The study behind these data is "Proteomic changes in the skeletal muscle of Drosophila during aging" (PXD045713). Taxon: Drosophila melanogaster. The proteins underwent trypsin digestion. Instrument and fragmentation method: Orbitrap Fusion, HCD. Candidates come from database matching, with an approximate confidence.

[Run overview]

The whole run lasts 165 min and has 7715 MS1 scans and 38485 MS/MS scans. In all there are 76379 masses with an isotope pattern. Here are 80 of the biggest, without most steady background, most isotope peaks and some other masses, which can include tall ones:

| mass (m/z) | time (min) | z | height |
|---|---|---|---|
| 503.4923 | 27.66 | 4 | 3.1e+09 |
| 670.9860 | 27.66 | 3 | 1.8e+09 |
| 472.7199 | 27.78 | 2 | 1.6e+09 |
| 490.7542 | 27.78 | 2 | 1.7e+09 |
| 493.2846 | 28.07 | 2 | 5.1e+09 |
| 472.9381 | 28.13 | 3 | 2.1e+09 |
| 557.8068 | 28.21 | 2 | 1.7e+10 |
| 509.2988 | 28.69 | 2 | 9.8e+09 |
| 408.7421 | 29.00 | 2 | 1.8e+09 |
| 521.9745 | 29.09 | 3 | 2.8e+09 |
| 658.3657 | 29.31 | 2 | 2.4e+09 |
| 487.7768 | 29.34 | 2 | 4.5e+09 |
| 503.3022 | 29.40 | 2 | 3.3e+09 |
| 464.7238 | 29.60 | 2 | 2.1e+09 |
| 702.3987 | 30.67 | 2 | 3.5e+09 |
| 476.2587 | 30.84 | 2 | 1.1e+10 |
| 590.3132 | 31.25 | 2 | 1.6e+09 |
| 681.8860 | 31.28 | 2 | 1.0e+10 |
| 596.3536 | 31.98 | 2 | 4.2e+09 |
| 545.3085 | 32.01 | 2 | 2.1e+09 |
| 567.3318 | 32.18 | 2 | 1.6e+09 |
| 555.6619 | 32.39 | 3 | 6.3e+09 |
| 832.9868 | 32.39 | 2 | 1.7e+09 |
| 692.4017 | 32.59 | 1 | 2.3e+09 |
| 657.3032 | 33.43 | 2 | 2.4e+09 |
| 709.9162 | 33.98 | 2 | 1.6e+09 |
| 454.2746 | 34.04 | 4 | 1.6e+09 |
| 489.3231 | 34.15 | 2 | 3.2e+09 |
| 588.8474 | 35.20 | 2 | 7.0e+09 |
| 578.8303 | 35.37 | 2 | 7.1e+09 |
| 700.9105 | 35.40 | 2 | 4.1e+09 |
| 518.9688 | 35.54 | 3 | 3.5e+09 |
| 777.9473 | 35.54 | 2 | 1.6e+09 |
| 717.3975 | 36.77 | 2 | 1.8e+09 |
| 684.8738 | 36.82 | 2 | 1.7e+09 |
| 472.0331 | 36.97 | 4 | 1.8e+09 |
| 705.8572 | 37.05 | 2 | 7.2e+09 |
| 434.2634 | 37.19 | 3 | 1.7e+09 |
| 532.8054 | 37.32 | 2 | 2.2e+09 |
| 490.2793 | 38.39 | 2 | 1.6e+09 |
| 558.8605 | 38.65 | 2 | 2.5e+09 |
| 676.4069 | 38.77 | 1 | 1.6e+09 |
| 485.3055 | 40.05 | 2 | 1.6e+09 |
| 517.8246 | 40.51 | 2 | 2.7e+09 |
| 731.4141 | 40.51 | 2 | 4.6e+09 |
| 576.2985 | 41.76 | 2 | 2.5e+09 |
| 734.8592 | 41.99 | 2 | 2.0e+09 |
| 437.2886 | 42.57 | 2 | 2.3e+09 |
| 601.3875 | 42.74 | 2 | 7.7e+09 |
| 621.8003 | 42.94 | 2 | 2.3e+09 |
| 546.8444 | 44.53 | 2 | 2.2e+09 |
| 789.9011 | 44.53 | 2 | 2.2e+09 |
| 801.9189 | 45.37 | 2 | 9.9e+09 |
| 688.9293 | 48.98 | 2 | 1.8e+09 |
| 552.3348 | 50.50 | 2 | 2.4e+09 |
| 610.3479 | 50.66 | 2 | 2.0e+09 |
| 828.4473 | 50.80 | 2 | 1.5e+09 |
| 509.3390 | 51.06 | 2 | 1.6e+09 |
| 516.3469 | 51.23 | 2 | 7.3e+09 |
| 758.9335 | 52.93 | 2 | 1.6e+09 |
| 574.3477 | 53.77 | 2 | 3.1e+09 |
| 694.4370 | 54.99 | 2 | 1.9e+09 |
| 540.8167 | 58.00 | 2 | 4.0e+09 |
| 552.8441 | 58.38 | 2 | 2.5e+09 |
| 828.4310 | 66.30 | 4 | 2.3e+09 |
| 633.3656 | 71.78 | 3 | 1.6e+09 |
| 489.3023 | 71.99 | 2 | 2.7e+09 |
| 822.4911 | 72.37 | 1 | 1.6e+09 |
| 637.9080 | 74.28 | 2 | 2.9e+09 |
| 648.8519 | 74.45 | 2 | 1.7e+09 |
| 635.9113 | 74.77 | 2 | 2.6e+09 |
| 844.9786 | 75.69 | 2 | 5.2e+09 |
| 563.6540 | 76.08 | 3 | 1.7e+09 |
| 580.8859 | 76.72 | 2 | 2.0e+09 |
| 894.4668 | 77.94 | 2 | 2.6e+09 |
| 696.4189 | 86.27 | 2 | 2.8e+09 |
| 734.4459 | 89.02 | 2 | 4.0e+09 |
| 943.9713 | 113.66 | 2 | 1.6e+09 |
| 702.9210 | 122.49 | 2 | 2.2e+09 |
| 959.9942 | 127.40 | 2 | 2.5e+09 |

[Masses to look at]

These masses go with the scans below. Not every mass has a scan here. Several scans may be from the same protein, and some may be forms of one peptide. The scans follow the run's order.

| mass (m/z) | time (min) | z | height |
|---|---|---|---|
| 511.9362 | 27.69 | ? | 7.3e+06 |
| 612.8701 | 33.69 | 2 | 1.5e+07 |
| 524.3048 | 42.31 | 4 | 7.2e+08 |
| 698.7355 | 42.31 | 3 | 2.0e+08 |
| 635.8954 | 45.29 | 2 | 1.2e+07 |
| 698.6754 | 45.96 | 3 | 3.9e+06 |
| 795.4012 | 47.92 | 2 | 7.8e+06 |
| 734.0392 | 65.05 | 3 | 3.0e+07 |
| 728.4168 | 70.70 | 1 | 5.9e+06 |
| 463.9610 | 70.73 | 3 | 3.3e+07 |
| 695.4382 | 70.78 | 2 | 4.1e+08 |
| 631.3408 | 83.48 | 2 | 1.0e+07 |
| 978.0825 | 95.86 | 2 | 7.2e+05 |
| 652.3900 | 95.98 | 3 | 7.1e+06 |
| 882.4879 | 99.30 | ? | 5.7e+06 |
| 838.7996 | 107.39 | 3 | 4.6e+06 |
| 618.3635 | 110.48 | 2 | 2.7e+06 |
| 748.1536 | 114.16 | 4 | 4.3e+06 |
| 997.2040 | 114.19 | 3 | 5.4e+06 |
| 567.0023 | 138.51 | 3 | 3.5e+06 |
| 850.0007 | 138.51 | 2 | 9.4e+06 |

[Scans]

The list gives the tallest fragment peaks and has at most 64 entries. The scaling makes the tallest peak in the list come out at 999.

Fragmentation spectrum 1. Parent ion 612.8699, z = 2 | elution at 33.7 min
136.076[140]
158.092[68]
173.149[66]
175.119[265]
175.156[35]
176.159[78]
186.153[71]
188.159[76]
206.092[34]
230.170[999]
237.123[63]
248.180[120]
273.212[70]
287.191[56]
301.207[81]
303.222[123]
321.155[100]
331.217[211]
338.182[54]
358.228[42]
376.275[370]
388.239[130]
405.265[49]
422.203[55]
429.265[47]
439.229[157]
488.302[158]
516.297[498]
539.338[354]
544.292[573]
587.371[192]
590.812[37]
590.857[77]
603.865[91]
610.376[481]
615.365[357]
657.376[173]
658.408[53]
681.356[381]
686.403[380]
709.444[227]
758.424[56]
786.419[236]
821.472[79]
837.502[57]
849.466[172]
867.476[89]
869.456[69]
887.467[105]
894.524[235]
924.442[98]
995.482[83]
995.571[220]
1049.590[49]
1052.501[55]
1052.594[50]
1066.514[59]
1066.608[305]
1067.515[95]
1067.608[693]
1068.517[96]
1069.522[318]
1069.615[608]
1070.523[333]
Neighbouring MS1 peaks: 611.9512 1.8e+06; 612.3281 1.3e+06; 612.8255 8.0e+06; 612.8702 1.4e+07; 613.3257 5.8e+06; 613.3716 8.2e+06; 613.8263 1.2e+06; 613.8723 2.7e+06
Peak labels:
376.275,y1 +K(+229.16)
539.338,y2 +Y
610.376,y3 +A
709.444,y4 +V
837.502,y5 +Q
894.524,y6 +G
331.217,b1 +(+229.16)-T
388.239,b2 +G
516.297,b3 +Q
615.365,b4 +V
686.403,b5 +A
849.466,b6 +Y
303.222,a1
488.302,a3
587.371,a4
658.408,a5
821.472,a6
603.865,parent-H2O²⁺
136.076,immonium Y
230.170,intact tag
Match: (+229.16)-TGQVAYK(+229.16)
ID confidence: 99%
Alternatives: none found

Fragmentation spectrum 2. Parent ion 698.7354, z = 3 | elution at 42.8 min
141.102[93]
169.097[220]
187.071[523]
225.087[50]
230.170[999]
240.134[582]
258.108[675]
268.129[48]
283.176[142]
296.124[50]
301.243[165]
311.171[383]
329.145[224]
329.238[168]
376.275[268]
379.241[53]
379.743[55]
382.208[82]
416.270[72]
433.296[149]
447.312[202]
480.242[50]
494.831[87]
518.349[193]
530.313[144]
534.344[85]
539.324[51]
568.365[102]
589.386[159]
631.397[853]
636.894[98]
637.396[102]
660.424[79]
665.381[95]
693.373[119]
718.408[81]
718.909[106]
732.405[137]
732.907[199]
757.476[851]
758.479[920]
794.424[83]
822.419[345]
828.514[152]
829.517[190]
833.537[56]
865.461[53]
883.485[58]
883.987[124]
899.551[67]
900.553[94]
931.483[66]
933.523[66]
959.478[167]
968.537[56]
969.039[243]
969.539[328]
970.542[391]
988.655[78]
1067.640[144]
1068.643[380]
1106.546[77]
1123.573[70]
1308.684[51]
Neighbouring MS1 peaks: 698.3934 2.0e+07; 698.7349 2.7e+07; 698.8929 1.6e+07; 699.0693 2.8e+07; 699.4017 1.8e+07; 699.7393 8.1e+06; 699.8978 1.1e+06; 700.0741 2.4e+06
Peak labels:
376.275,y1 +K(+229.16)
433.296,y2 +G
534.344,y3 +T
631.397,y4 +P
988.655,y5 +K(+229.16)
494.831,y5²⁺
568.365,y6²⁺ +F
636.894,y7²⁺ +H
883.485,y11²⁺
329.238,b1 +(+229.16)-V
416.270,b2 +S
530.313,b3 +N
693.373,b4 +Y
822.419,b5 +E
959.478,b6 +H
480.242,b6²⁺
1106.546,b7 +F
732.405,b8²⁺ +K(+229.16)
301.243,a1
665.381,a4
794.424,a5
931.483,a6
230.170,intact tag
637.396,y7²⁺ M+1
732.907,b8²⁺ M+1
Match: (+229.16)-VSNYEHFK(+229.16)PTGK(+229.16)
ID confidence: 99%
Alternatives: none found

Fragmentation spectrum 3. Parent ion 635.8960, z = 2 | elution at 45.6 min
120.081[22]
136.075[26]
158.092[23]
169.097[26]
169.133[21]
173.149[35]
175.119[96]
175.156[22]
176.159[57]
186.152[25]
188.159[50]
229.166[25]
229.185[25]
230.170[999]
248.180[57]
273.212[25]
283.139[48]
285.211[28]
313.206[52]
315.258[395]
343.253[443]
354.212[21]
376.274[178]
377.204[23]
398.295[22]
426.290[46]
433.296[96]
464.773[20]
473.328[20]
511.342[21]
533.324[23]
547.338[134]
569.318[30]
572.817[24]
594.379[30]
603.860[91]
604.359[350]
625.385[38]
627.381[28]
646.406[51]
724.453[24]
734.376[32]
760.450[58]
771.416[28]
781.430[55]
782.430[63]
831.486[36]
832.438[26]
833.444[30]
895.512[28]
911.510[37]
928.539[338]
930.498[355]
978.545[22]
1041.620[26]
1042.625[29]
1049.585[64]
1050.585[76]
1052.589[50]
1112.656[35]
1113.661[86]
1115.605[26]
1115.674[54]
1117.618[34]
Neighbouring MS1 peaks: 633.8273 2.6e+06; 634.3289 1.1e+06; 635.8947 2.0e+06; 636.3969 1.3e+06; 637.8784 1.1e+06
Peak labels:
376.274,y1 +K(+229.16)
433.296,y2 +G
547.338,y3 +N
646.406,y4 +V
760.450,y5 +N
831.486,y6 +A
928.539,y7 +P
464.773,y7²⁺
343.253,b1 +(+229.16)-L
511.342,b3 +PA
625.385,b4 +N
724.453,b5 +V
895.512,b7 +NG
911.510,y7-NH3
315.258,a1
627.381,parent-NH3²⁺
283.139,int(PAN)
230.170,intact tag
Match: (+229.16)-LPANVNGK(+229.16)
ID confidence: 99%
Alternatives: none found

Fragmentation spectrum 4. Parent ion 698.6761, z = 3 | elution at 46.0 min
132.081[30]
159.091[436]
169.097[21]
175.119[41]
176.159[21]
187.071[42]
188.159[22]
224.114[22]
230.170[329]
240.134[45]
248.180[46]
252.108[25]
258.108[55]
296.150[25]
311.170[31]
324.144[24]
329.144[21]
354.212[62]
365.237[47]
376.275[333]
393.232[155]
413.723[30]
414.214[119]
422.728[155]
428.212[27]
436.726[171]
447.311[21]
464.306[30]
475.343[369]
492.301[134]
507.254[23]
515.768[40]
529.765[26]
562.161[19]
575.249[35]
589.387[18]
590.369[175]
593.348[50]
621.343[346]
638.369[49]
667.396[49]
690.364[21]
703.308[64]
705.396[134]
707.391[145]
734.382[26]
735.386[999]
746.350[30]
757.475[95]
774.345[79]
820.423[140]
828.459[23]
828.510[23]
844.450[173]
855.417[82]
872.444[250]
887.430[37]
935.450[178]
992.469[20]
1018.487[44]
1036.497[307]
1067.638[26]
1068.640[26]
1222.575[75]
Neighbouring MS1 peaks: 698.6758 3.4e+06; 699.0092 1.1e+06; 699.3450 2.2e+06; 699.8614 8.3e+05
Peak labels:
376.275,y1 +K(+229.16)
475.343,y2 +V
590.369,y3 +D
705.396,y4 +D
820.423,y5 +D
935.450,y6 +D
1036.497,y7 +T
1222.575,y8 +W
393.232,b1 +(+229.16)-Y
492.301,b2 +V
621.343,b3 +E
735.386,b4 +N
872.444,b5 +H
436.726,b5²⁺
529.765,b6²⁺ +W
1018.487,y7-H2O
855.417,b5-NH3
428.212,b5-NH3²⁺
365.237,a1
464.306,a2
593.348,a3
707.391,a4
844.450,a5
224.114,int(NH-CO)
252.108,int(NH)
296.150,int(HW-CO)
324.144,int(HW)
159.091,immonium W
230.170,intact tag
Match: (+229.16)-YVENHWTDDDDVK(+229.16)
ID confidence: 99%
Alternatives: none found

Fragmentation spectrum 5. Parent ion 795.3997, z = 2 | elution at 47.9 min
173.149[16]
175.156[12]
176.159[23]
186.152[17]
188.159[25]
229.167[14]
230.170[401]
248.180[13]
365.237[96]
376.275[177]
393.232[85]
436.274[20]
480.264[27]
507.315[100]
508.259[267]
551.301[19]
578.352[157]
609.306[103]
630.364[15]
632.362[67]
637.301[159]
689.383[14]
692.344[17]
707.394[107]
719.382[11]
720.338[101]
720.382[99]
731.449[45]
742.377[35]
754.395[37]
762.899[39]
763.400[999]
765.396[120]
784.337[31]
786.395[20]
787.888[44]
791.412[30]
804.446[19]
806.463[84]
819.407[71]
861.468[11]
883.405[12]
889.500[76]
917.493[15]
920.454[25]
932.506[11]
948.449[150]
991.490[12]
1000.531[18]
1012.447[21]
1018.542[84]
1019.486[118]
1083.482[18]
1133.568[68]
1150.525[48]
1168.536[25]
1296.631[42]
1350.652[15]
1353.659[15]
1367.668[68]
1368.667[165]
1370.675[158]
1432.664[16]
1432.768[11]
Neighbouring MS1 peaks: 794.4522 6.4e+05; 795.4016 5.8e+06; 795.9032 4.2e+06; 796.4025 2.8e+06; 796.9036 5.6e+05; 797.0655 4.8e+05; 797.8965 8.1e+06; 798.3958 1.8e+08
Peak labels:
376.275,y1 +K(+229.16)
507.315,y2 +M
578.352,y3 +A
707.394,y4 +E
806.463,y5 +V
393.232,b1 +(+229.16)-Y
508.259,b2 +D
637.301,b3 +E
784.337,b4 +M(+15.99)
883.405,b5 +V
1012.447,b6 +E
1083.482,b7 +A
689.383,y4-H2O
889.500,y6-CH4SO
1018.542,y7-CH4SO
1133.568,y8-CH4SO
720.338,b4-CH4SO
819.407,b5-CH4SO
948.449,b6-CH4SO
1019.486,b7-CH4SO
1150.525,b8-CH4SO
365.237,a1
480.264,a2
609.306,a3
763.400,parent-CH4SO²⁺
786.395,parent-H2O²⁺
230.170,intact tag
Match: (+229.16)-YDEM(+15.99)VEAMK(+229.16)
ID confidence: 99%
Alternatives: none found

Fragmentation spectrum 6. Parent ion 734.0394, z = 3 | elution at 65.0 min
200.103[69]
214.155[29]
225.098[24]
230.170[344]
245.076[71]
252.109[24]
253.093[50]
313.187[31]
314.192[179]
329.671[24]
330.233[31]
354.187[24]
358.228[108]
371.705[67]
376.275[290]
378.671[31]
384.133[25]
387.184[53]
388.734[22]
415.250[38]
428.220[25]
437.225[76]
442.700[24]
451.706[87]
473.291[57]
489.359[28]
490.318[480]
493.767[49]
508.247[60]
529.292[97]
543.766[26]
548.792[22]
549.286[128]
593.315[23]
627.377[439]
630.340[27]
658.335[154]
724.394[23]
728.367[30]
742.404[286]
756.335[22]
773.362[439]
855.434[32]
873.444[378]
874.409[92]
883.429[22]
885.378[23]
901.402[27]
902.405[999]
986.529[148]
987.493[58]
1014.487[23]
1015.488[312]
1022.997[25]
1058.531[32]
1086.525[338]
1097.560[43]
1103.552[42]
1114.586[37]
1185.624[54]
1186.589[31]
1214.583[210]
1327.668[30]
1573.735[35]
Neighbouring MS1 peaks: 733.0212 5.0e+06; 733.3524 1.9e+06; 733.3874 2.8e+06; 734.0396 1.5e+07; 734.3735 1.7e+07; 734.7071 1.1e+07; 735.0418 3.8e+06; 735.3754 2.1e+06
Peak labels:
376.275,y1 +K(+229.16)
490.318,y2 +N
627.377,y3 +H
314.192,y3²⁺
742.404,y4 +D
371.705,y4²⁺
873.444,y5 +M
437.225,y5²⁺
986.529,y6 +I
493.767,y6²⁺
1114.586,y7 +Q
1185.624,y8 +A
593.315,y8²⁺
358.228,b1 +(+229.16)-Q
415.250,b2 +G
529.292,b3 +N
658.335,b4 +E
773.362,b5 +D
902.405,b6 +E
1015.488,b7 +L
1086.525,b8 +A
1214.583,b9 +Q
1327.668,b10 +I
1573.735,b12 +MD
473.291,y2-NH3
724.394,y4-H2O
855.434,y5-H2O
428.220,y5-H2O²⁺
1097.560,y7-NH3
548.792,y7-H2O²⁺
549.286,y7-NH3²⁺
756.335,b5-NH3
885.378,b6-NH3
330.233,a1
630.340,a4
874.409,a6
987.493,a7
1058.531,a8
1186.589,a9
728.367,parent-NH3³⁺
200.103,int(AQ)
225.098,int(DH-CO)
245.076,int(ED)
252.109,int(HN)
253.093,int(DH)
313.187,int(LAQ)
384.133,int(MDH)
230.170,intact tag
Match: (+229.16)-QGNEDELAQIMDHNK(+229.16)
ID confidence: 99%
Alternatives: none found

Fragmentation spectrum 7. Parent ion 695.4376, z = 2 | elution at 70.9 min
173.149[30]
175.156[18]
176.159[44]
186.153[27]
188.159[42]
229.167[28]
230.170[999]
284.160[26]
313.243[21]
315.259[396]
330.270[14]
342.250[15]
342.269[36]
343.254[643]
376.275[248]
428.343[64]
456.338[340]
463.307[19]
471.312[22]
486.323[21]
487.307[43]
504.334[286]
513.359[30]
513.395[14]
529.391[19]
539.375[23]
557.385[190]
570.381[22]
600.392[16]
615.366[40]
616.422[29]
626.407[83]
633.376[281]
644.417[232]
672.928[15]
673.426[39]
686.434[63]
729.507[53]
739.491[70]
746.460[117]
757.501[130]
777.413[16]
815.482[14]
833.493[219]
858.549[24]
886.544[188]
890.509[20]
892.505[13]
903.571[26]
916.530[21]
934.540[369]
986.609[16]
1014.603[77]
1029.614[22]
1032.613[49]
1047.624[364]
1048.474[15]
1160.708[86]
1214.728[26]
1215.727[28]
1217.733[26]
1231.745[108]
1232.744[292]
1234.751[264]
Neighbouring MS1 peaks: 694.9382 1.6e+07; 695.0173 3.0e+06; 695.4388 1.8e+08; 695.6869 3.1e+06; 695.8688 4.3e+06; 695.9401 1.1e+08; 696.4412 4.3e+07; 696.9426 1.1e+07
Peak labels:
376.275,y1 +K(+229.16)
504.334,y2 +Q
633.376,y3 +E
746.460,y4 +I
833.493,y5 +S
934.540,y6 +T
1047.624,y7 +I
343.254,b1 +(+229.16)-I
456.338,b2 +I
557.385,b3 +T
644.417,b4 +S
757.501,b5 +I
886.544,b6 +E
1014.603,b7 +Q
486.323,y2-H2O
487.307,y2-NH3
615.366,y3-H2O
815.482,y5-H2O
916.530,y6-H2O
1029.614,y7-H2O
539.375,b3-H2O
626.407,b4-H2O
739.491,b5-H2O
315.259,a1
428.343,a2
529.391,a3
616.422,a4
729.507,a5
858.549,a6
986.609,a7
686.434,parent-H2O²⁺
230.170,intact tag
Match: (+229.16)-IITSIEQK(+229.16)
ID confidence: 99%
Alternatives: none found

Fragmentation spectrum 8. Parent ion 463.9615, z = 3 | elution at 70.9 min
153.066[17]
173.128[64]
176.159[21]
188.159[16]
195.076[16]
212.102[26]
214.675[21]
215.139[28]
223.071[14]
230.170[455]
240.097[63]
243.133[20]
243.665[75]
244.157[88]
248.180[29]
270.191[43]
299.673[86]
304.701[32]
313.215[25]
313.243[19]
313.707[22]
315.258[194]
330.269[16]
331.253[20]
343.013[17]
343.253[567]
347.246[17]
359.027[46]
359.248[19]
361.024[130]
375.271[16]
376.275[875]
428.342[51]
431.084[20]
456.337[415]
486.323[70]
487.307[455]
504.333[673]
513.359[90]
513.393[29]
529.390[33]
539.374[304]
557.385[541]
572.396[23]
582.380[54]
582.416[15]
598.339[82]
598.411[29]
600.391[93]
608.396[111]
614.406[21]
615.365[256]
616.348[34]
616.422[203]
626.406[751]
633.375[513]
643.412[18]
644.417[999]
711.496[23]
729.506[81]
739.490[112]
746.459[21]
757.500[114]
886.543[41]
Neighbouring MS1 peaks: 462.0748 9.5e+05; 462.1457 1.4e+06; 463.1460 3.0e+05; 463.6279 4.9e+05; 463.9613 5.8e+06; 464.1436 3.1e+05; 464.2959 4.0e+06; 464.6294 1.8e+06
The same neutral mass as scan 7, in a different charge state and at about the same time. The peaks in common include that scan's b3, b4, b5, b6, y1, y2, y3 and y4.
Peak labels:
376.275,y1 +K(+229.16)
504.333,y2 +Q
633.375,y3 +E
746.459,y4 +I
343.253,b1 +(+229.16)-I
456.337,b2 +I
557.385,b3 +T
644.417,b4 +S
757.500,b5 +I
886.543,b6 +E
359.248,y1-NH3
486.323,y2-H2O
487.307,y2-NH3
244.157,y2-NH3²⁺
615.365,y3-H2O
616.348,y3-NH3
539.374,b3-H2O
626.406,b4-H2O
739.490,b5-H2O
315.258,a1
428.342,a2
529.390,a3
616.422,a4
729.506,a5
215.139,int(IT)
243.133,int(IE)
230.170,intact tag
Match: (+229.16)-IITSIEQK(+229.16)
ID confidence: 99%
Alternatives: none found

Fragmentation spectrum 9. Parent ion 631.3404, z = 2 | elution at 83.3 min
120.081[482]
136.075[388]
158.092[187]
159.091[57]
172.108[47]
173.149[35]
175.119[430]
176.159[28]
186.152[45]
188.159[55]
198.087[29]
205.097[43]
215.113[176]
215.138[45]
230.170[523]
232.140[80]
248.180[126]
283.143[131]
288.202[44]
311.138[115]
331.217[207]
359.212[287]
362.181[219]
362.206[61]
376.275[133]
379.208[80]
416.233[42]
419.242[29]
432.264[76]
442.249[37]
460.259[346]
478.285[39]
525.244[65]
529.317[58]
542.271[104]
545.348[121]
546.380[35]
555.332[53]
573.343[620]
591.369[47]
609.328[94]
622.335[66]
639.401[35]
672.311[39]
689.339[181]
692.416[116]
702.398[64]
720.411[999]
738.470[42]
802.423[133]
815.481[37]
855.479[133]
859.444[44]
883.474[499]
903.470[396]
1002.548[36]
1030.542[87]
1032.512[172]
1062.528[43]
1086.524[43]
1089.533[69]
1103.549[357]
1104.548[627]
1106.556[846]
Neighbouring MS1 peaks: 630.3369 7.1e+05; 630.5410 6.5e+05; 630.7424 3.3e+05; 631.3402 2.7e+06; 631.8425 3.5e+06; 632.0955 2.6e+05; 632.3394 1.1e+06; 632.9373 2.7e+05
Peak labels:
175.119,y1 +R
232.140,y2 +G
379.208,y3 +F
542.271,y4 +Y
689.339,y5 +F
802.423,y6 +I
903.470,y7 +T
359.212,b1 +(+229.16)-E
460.259,b2 +T
573.343,b3 +I
720.411,b4 +F
883.474,b5 +Y
1030.542,b6 +F
158.092,y1-NH3
215.113,y2-NH3
362.181,y3-NH3
525.244,y4-NH3
672.311,y5-NH3
442.249,b2-H2O
555.332,b3-H2O
702.398,b4-H2O
331.217,a1
432.264,a2
545.348,a3
692.416,a4
855.479,a5
1002.548,a6
622.335,parent-H2O²⁺
205.097,int(FG)
215.138,int(TI)
283.143,int(FY-CO)
311.138,int(FY)
362.206,int(TIF)
120.081,immonium F
136.075,immonium Y
230.170,intact tag
Match: (+229.16)-ETIFYFGR
ID confidence: 99%
Alternatives: none found

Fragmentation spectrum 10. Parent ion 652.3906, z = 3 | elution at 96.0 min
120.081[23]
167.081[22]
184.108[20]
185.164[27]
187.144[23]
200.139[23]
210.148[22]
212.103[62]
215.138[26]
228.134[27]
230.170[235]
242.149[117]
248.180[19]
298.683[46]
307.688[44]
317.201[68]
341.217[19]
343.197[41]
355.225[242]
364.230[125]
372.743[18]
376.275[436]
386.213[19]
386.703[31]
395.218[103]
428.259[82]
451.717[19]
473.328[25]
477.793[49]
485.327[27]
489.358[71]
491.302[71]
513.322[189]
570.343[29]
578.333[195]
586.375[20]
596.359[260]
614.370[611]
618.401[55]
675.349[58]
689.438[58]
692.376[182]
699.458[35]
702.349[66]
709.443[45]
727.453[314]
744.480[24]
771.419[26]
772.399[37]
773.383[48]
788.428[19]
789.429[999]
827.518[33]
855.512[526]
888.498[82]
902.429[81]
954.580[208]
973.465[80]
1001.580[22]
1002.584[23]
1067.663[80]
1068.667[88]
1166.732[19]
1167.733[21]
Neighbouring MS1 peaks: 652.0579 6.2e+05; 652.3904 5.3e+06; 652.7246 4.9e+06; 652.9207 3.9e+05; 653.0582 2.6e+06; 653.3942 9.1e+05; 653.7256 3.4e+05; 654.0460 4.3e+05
Peak labels:
376.275,y1 +K(+229.16)
491.302,y2 +D
578.333,y3 +S
692.376,y4 +N
789.429,y5 +P
395.218,y5²⁺
888.498,y6 +V
1001.580,y7 +L
317.201,b1 +(+229.16)-S
513.322,b3 +PV
614.370,b4 +T
727.453,b5 +I
855.512,b6 +Q
954.580,b7 +V
1067.663,b8 +L
1166.732,b9 +V
675.349,y4-NH3
771.419,y5-H2O
772.399,y5-NH3
386.213,y5-H2O²⁺
386.703,y5-NH3²⁺
596.359,b4-H2O
709.443,b5-H2O
485.327,a3
586.375,a4
699.458,a5
827.518,a6
184.108,int(PN-CO)
187.144,int(TI-CO)
200.139,int(QV-CO)
212.103,int(PN)
215.138,int(TI)
228.134,int(QV)
242.149,int(IQ)
341.217,int(IQV)
343.197,int(TIQ)
230.170,intact tag
1002.584,y7 M+1
1068.667,b8 M+1
1167.733,b9 M+1
Match: (+229.16)-SPVTIQVLVPNSDK(+229.16)
ID confidence: 99%
Alternatives: none found

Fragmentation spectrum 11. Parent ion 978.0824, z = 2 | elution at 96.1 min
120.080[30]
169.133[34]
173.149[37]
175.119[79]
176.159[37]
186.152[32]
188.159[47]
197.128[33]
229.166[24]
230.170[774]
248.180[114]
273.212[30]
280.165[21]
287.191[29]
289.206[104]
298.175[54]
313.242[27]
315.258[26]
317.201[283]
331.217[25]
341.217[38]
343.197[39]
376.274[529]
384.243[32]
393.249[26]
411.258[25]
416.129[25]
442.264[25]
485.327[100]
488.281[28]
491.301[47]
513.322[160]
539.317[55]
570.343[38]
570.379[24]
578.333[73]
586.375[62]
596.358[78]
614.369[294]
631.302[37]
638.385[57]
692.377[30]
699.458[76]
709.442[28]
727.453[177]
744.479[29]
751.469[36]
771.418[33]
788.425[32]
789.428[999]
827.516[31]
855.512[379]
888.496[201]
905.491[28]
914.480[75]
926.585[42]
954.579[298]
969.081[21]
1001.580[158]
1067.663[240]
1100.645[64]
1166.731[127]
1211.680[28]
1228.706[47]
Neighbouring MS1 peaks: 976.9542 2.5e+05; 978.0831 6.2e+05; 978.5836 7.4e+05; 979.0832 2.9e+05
The same neutral mass as scan 10, in a different charge state and at about the same time. The peaks in common include scan 10's b9, y1, y2, y3, y4, y5, y6 and y7.
Peak labels:
376.274,y1 +K(+229.16)
491.301,y2 +D
578.333,y3 +S
692.377,y4 +N
789.428,y5 +P
888.496,y6 +V
1001.580,y7 +L
1100.645,y8 +V
1228.706,y9 +Q
317.201,b1 +(+229.16)-S
513.322,b3 +PV
614.369,b4 +T
727.453,b5 +I
855.512,b6 +Q
954.579,b7 +V
1067.663,b8 +L
1166.731,b9 +V
771.418,y5-H2O
1211.680,y9-NH3
596.358,b4-H2O
709.442,b5-H2O
289.206,a1
485.327,a3
586.375,a4
699.458,a5
827.516,a6
926.585,a7
969.081,parent-H2O²⁺
169.133,int(PV-CO)
197.128,int(PV)
280.165,int(PVT-H2O)
298.175,int(PVT)
341.217,int(IQV)
343.197,int(TIQ)
411.258,int(PVTI)
442.264,int(VTIQ)
539.317,int(PVTIQ)
638.385,int(PVTIQV)
230.170,intact tag
Match: (+229.16)-SPVTIQVLVPNSDK(+229.16)
ID confidence: 99%
Alternatives: none found

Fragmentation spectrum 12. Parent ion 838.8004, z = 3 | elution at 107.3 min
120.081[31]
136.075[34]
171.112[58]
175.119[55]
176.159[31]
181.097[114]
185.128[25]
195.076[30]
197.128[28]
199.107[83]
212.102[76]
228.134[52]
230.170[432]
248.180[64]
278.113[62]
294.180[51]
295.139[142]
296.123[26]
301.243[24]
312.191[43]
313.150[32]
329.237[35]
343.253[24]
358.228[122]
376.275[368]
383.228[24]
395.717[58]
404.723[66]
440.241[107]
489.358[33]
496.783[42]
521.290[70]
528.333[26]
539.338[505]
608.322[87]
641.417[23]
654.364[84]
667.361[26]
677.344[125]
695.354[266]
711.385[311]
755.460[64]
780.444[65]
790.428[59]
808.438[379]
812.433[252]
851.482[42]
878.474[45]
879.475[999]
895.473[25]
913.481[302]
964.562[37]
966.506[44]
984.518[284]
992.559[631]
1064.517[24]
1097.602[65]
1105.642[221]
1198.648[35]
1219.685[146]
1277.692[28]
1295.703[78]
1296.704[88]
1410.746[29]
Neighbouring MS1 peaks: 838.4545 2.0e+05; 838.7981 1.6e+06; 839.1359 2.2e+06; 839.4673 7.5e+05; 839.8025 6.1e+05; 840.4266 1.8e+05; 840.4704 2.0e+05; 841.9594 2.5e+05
Peak labels:
376.275,y1 +K(+229.16)
539.338,y2 +Y
654.364,y3 +D
711.385,y4 +G
812.433,y5 +T
913.481,y6 +T
984.518,y7 +A
1097.602,y8 +I
1198.648,y9 +T
1295.703,y10 +P
358.228,b1 +(+229.16)-Q
521.290,b2 +Y
608.322,b3 +S
695.354,b4 +S
808.438,b5 +L
879.475,b6 +A
992.559,b7 +L
1105.642,b8 +I
1219.685,b9 +N
895.473,y6-H2O
966.506,y7-H2O
1277.692,y10-H2O
677.344,b4-H2O
790.428,b5-H2O
667.361,a4
780.444,a5
851.482,a6
964.562,a7
171.112,int(PT-CO)
181.097,int(PT-H2O)
185.128,int(LA)
199.107,int(PT)
212.102,int(NP)
228.134,int(IN)
294.180,int(PTI-H2O)
295.139,int(NPT-H2O)
312.191,int(PTI)
313.150,int(NPT)
383.228,int(PTIA)
136.075,immonium Y
230.170,intact tag
1296.704,y10 M+1
Match: (+229.16)-QYSSLALINPTIATTGDYK(+229.16)
ID confidence: 99%
Alternatives: none found

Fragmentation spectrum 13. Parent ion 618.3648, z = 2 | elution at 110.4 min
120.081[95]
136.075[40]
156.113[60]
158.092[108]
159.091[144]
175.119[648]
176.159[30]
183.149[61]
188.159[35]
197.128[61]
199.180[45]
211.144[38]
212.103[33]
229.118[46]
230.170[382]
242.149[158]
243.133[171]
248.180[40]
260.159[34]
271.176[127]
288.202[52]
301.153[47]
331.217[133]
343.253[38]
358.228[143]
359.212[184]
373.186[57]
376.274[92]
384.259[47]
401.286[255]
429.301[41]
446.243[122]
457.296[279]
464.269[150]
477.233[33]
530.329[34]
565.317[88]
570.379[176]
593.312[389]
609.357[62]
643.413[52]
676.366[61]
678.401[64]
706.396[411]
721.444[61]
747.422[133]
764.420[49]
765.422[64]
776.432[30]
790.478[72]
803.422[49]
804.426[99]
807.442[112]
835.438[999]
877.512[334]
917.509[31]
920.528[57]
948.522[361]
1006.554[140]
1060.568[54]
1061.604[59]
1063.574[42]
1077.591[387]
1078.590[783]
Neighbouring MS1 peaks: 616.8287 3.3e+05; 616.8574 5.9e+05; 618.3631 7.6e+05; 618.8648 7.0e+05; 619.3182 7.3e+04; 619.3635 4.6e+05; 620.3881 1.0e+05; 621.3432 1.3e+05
Peak labels:
175.119,y1 +R
288.202,y2 +L
401.286,y3 +L
530.329,y4 +E
643.413,y5 +L
790.478,y6 +F
877.512,y7 +S
359.212,b1 +(+229.16)-E
446.243,b2 +S
593.312,b3 +F
706.396,b4 +L
835.438,b5 +E
948.522,b6 +L
1061.604,b7 +L
158.092,y1-NH3
271.176,y2-NH3
384.259,y3-NH3
331.217,a1
565.317,a3
678.401,a4
807.442,a5
920.528,a6
609.357,parent-H2O²⁺
243.133,int(LE)
477.233,int(SFLE)
120.081,immonium F
230.170,intact tag
Match: (+229.16)-ESFLELLR
ID confidence: 99%
Alternatives: none found

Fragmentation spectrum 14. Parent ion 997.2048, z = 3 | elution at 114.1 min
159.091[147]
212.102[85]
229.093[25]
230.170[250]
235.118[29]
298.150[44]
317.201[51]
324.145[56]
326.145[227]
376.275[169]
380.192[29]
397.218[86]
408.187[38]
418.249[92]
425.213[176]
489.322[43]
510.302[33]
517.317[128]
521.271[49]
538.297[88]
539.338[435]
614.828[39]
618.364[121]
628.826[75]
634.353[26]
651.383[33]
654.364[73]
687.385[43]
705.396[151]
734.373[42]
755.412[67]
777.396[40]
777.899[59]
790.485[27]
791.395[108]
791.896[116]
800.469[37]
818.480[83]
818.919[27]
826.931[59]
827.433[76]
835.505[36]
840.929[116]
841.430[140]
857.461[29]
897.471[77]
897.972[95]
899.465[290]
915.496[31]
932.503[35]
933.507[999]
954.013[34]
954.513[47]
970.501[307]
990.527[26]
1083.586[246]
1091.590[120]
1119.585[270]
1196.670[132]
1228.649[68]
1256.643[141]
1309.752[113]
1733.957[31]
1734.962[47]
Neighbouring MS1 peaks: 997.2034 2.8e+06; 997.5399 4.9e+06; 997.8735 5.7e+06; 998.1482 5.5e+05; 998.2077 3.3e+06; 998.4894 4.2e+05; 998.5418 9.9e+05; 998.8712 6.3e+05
Peak labels:
376.275,y1 +K(+229.16)
539.338,y2 +Y
654.364,y3 +D
755.412,y4 +T
899.465,y6 +GS
970.501,y7 +A
1083.586,y8 +L
1196.670,y9 +L
1309.752,y10 +L
1733.957,y14
317.201,b1 +(+229.16)-S
418.249,b2 +T
517.317,b3 +V
618.364,b4 +T
705.396,b5 +S
818.480,b6 +L
933.507,b7 +D
1119.585,b8 +W
1256.643,b9 +H
628.826,b9²⁺
734.373,b11²⁺ +PN
791.395,b12²⁺ +N
840.929,b13²⁺ +V
897.471,b14²⁺ +L
954.013,b15²⁺ +L
687.385,b5-H2O
800.469,b6-H2O
915.496,b7-H2O
489.322,a3
790.485,a6
1091.590,a8
1228.649,a9
212.102,int(PN)
229.093,int(NN)
235.118,int(HP)
324.145,int(WH)
326.145,int(PNN)
425.213,int(PNNV)
538.297,int(PNNVL)
651.383,int(PNNVLL)
159.091,immonium W
230.170,intact tag
791.896,b12²⁺ M+1
841.430,b13²⁺ M+1
897.972,b14²⁺ M+1
954.513,b15²⁺ M+1
1734.962,y14 M+1
Match: (+229.16)-STVTSLDWHPNNVLLLAGSTDYK(+229.16)
ID confidence: 99%
Alternatives: none found

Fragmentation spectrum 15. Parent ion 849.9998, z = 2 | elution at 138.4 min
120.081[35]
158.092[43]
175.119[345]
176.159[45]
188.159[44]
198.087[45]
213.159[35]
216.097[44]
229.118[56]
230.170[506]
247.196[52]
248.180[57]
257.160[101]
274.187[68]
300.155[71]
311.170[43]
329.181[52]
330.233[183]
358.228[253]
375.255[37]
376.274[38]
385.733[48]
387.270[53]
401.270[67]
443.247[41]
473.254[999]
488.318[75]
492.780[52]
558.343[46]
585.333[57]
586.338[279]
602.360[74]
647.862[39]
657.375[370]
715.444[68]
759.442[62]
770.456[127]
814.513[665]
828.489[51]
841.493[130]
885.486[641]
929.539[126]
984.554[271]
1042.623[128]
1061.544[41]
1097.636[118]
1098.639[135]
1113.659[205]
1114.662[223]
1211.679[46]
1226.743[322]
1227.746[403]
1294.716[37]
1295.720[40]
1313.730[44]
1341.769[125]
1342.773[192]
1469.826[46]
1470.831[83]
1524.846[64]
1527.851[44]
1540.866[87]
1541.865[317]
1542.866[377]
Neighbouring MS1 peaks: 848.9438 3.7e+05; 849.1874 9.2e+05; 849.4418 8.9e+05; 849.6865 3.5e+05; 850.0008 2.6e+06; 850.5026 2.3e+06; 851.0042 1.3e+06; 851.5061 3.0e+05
Peak labels:
175.119,y1 +R
274.187,y2 +V
387.270,y3 +I
488.318,y4 +T
602.360,y5 +N
715.444,y6 +L
814.513,y7 +V
929.539,y8 +D
1042.623,y9 +L
1113.659,y10 +A
1226.743,y11 +I
1341.769,y12 +D
358.228,b1 +(+229.16)-Q
473.254,b2 +D
586.338,b3 +I
657.375,b4 +A
770.456,b5 +L
885.486,b6 +D
984.554,b7 +V
1097.636,b8 +L
1211.679,b9 +N
158.092,y1-NH3
257.160,y2-NH3
585.333,y5-NH3
1294.716,b10-H2O
330.233,a1
558.343,a3
841.493,parent-NH3²⁺
198.087,int(NT-H2O)
213.159,int(VL)
216.097,int(NT)
229.118,int(DI)
300.155,int(DIA)
311.170,int(LNT-H2O)
329.181,int(LNT)
230.170,intact tag
1098.639,b8 M+1
1114.662,y10 M+1
1227.746,y11 M+1
1295.720,b10-H2O M+1
1342.773,y12 M+1
Match: (+229.16)-QDIALDVLNTIVR
ID confidence: 99%
Alternatives: none found

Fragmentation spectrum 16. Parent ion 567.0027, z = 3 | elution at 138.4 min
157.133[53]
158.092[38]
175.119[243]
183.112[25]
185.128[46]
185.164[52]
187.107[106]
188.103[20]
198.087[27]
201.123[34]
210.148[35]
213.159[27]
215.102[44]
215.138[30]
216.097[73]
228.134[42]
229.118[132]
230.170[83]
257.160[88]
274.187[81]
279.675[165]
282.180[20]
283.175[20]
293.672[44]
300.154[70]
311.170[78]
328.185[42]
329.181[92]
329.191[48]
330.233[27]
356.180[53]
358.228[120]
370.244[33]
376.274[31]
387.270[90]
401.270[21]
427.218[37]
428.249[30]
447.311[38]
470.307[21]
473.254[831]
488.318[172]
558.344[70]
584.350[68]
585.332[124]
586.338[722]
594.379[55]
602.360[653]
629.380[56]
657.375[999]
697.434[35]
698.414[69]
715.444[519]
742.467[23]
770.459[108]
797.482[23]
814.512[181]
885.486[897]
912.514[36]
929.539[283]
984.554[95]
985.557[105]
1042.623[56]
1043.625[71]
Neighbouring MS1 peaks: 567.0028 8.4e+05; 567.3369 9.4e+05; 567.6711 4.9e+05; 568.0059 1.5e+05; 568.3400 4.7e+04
The same neutral mass as scan 15, in a different charge state and at about the same time. Recurring here: that scan's y2, y3, y4, y5, y6, y7, y8 and y9.
Peak labels:
175.119,y1 +R
274.187,y2 +V
387.270,y3 +I
488.318,y4 +T
602.360,y5 +N
715.444,y6 +L
814.512,y7 +V
929.539,y8 +D
1042.623,y9 +L
358.228,b1 +(+229.16)-Q
473.254,b2 +D
586.338,b3 +I
657.375,b4 +A
770.459,b5 +L
885.486,b6 +D
984.554,b7 +V
158.092,y1-NH3
257.160,y2-NH3
370.244,y3-NH3
470.307,y4-H2O
584.350,y5-H2O
585.332,y5-NH3
697.434,y6-H2O
698.414,y6-NH3
797.482,y7-NH3
912.514,y8-NH3
330.233,a1
558.344,a3
629.380,a4
742.467,a5
157.133,int(IA-CO)
185.128,int(IA)
185.164,int(VL-CO)
187.107,int(DV-CO)
188.103,int(NT-CO)
198.087,int(NT-H2O)
201.123,int(DI-CO)
213.159,int(VL)
215.102,int(DV)
215.138,int(TI)
216.097,int(NT)
228.134,int(LN)
229.118,int(DI)
300.154,int(DIA)
311.170,int(LNT-H2O)
328.185,int(LDV)
329.181,int(LNT)
428.249,int(VLNT)
230.170,intact tag
985.557,b7 M+1
1043.625,y9 M+1
Match: (+229.16)-QDIALDVLNTIVR
ID confidence: 99%
Alternatives: none found

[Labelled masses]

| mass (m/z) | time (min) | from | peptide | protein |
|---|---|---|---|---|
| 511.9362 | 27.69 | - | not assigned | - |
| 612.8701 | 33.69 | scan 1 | (+229.16)-TGQVAYK(+229.16) | ND-B15 |
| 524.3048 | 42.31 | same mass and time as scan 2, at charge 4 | (+229.16)-VSNYEHFK(+229.16)PTGK(+229.16) | ND-B15 |
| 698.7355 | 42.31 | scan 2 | (+229.16)-VSNYEHFK(+229.16)PTGK(+229.16) | ND-B15 |
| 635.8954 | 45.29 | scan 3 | (+229.16)-LPANVNGK(+229.16) | MIP06114p (C1C3H7) |
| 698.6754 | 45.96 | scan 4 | (+229.16)-YVENHWTDDDDVK(+229.16) | Ipo9 |
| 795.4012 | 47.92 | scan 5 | (+229.16)-YDEM(+15.99)VEAMK(+229.16) | 14-3-3epsilon |
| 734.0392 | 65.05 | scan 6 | (+229.16)-QGNEDELAQIMDHNK(+229.16) | RH61964p (Q9VMM9) |
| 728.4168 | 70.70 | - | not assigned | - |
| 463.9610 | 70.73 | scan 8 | (+229.16)-IITSIEQK(+229.16) | 14-3-3epsilon |
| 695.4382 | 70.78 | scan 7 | (+229.16)-IITSIEQK(+229.16) | 14-3-3epsilon |
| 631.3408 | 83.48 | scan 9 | (+229.16)-ETIFYFGR | RH61964p (Q9VMM9) |
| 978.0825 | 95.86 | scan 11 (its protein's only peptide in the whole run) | (+229.16)-SPVTIQVLVPNSDK(+229.16) | Sf3a1 (rests on one peptide) |
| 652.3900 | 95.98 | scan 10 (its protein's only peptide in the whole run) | (+229.16)-SPVTIQVLVPNSDK(+229.16) | Sf3a1 (rests on one peptide) |
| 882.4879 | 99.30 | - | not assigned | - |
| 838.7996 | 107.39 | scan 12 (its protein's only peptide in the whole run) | (+229.16)-QYSSLALINPTIATTGDYK(+229.16) | GH04238p (Q9W1H6) (rests on one peptide) |
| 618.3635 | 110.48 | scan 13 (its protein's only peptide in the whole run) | (+229.16)-ESFLELLR | RB1-inducible coiled-coil protein 1 (B6IDM3) (rests on one peptide) |
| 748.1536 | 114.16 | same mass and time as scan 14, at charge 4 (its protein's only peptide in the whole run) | (+229.16)-STVTSLDWHPNNVLLLAGSTDYK(+229.16) | Arpc1 (rests on one peptide) |
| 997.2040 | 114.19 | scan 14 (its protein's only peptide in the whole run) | (+229.16)-STVTSLDWHPNNVLLLAGSTDYK(+229.16) | Arpc1 (rests on one peptide) |
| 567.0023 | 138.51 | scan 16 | (+229.16)-QDIALDVLNTIVR | Ipo9 |
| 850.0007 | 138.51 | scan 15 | (+229.16)-QDIALDVLNTIVR | Ipo9 |

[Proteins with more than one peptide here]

- Scans 1 and 2: 2 peptides of NADH dehydrogenase [ubiquinone] 1 beta subcomplex subunit 4 (ND-B15, Q6IDF5). These scans cover residues 56-67 and 100-106 of its 113 residues.
- Scans 4, 15 and 16: 2 peptides of Importin-9 (Ipo9, Q9VGP4). These scans cover residues 76-88 and 659-671 of its 1018 residues.
- Scans 5, 7 and 8: 2 peptides of 14-3-3 protein epsilon (14-3-3epsilon, P92177). These scans cover residues 20-28 and 62-69 of its 262 residues.
- Scans 6 and 9: 2 peptides of RH61964p (Dmel\CG11147, Q9VMM9). These scans cover residues 100-107 and 245-259 of its 711 residues.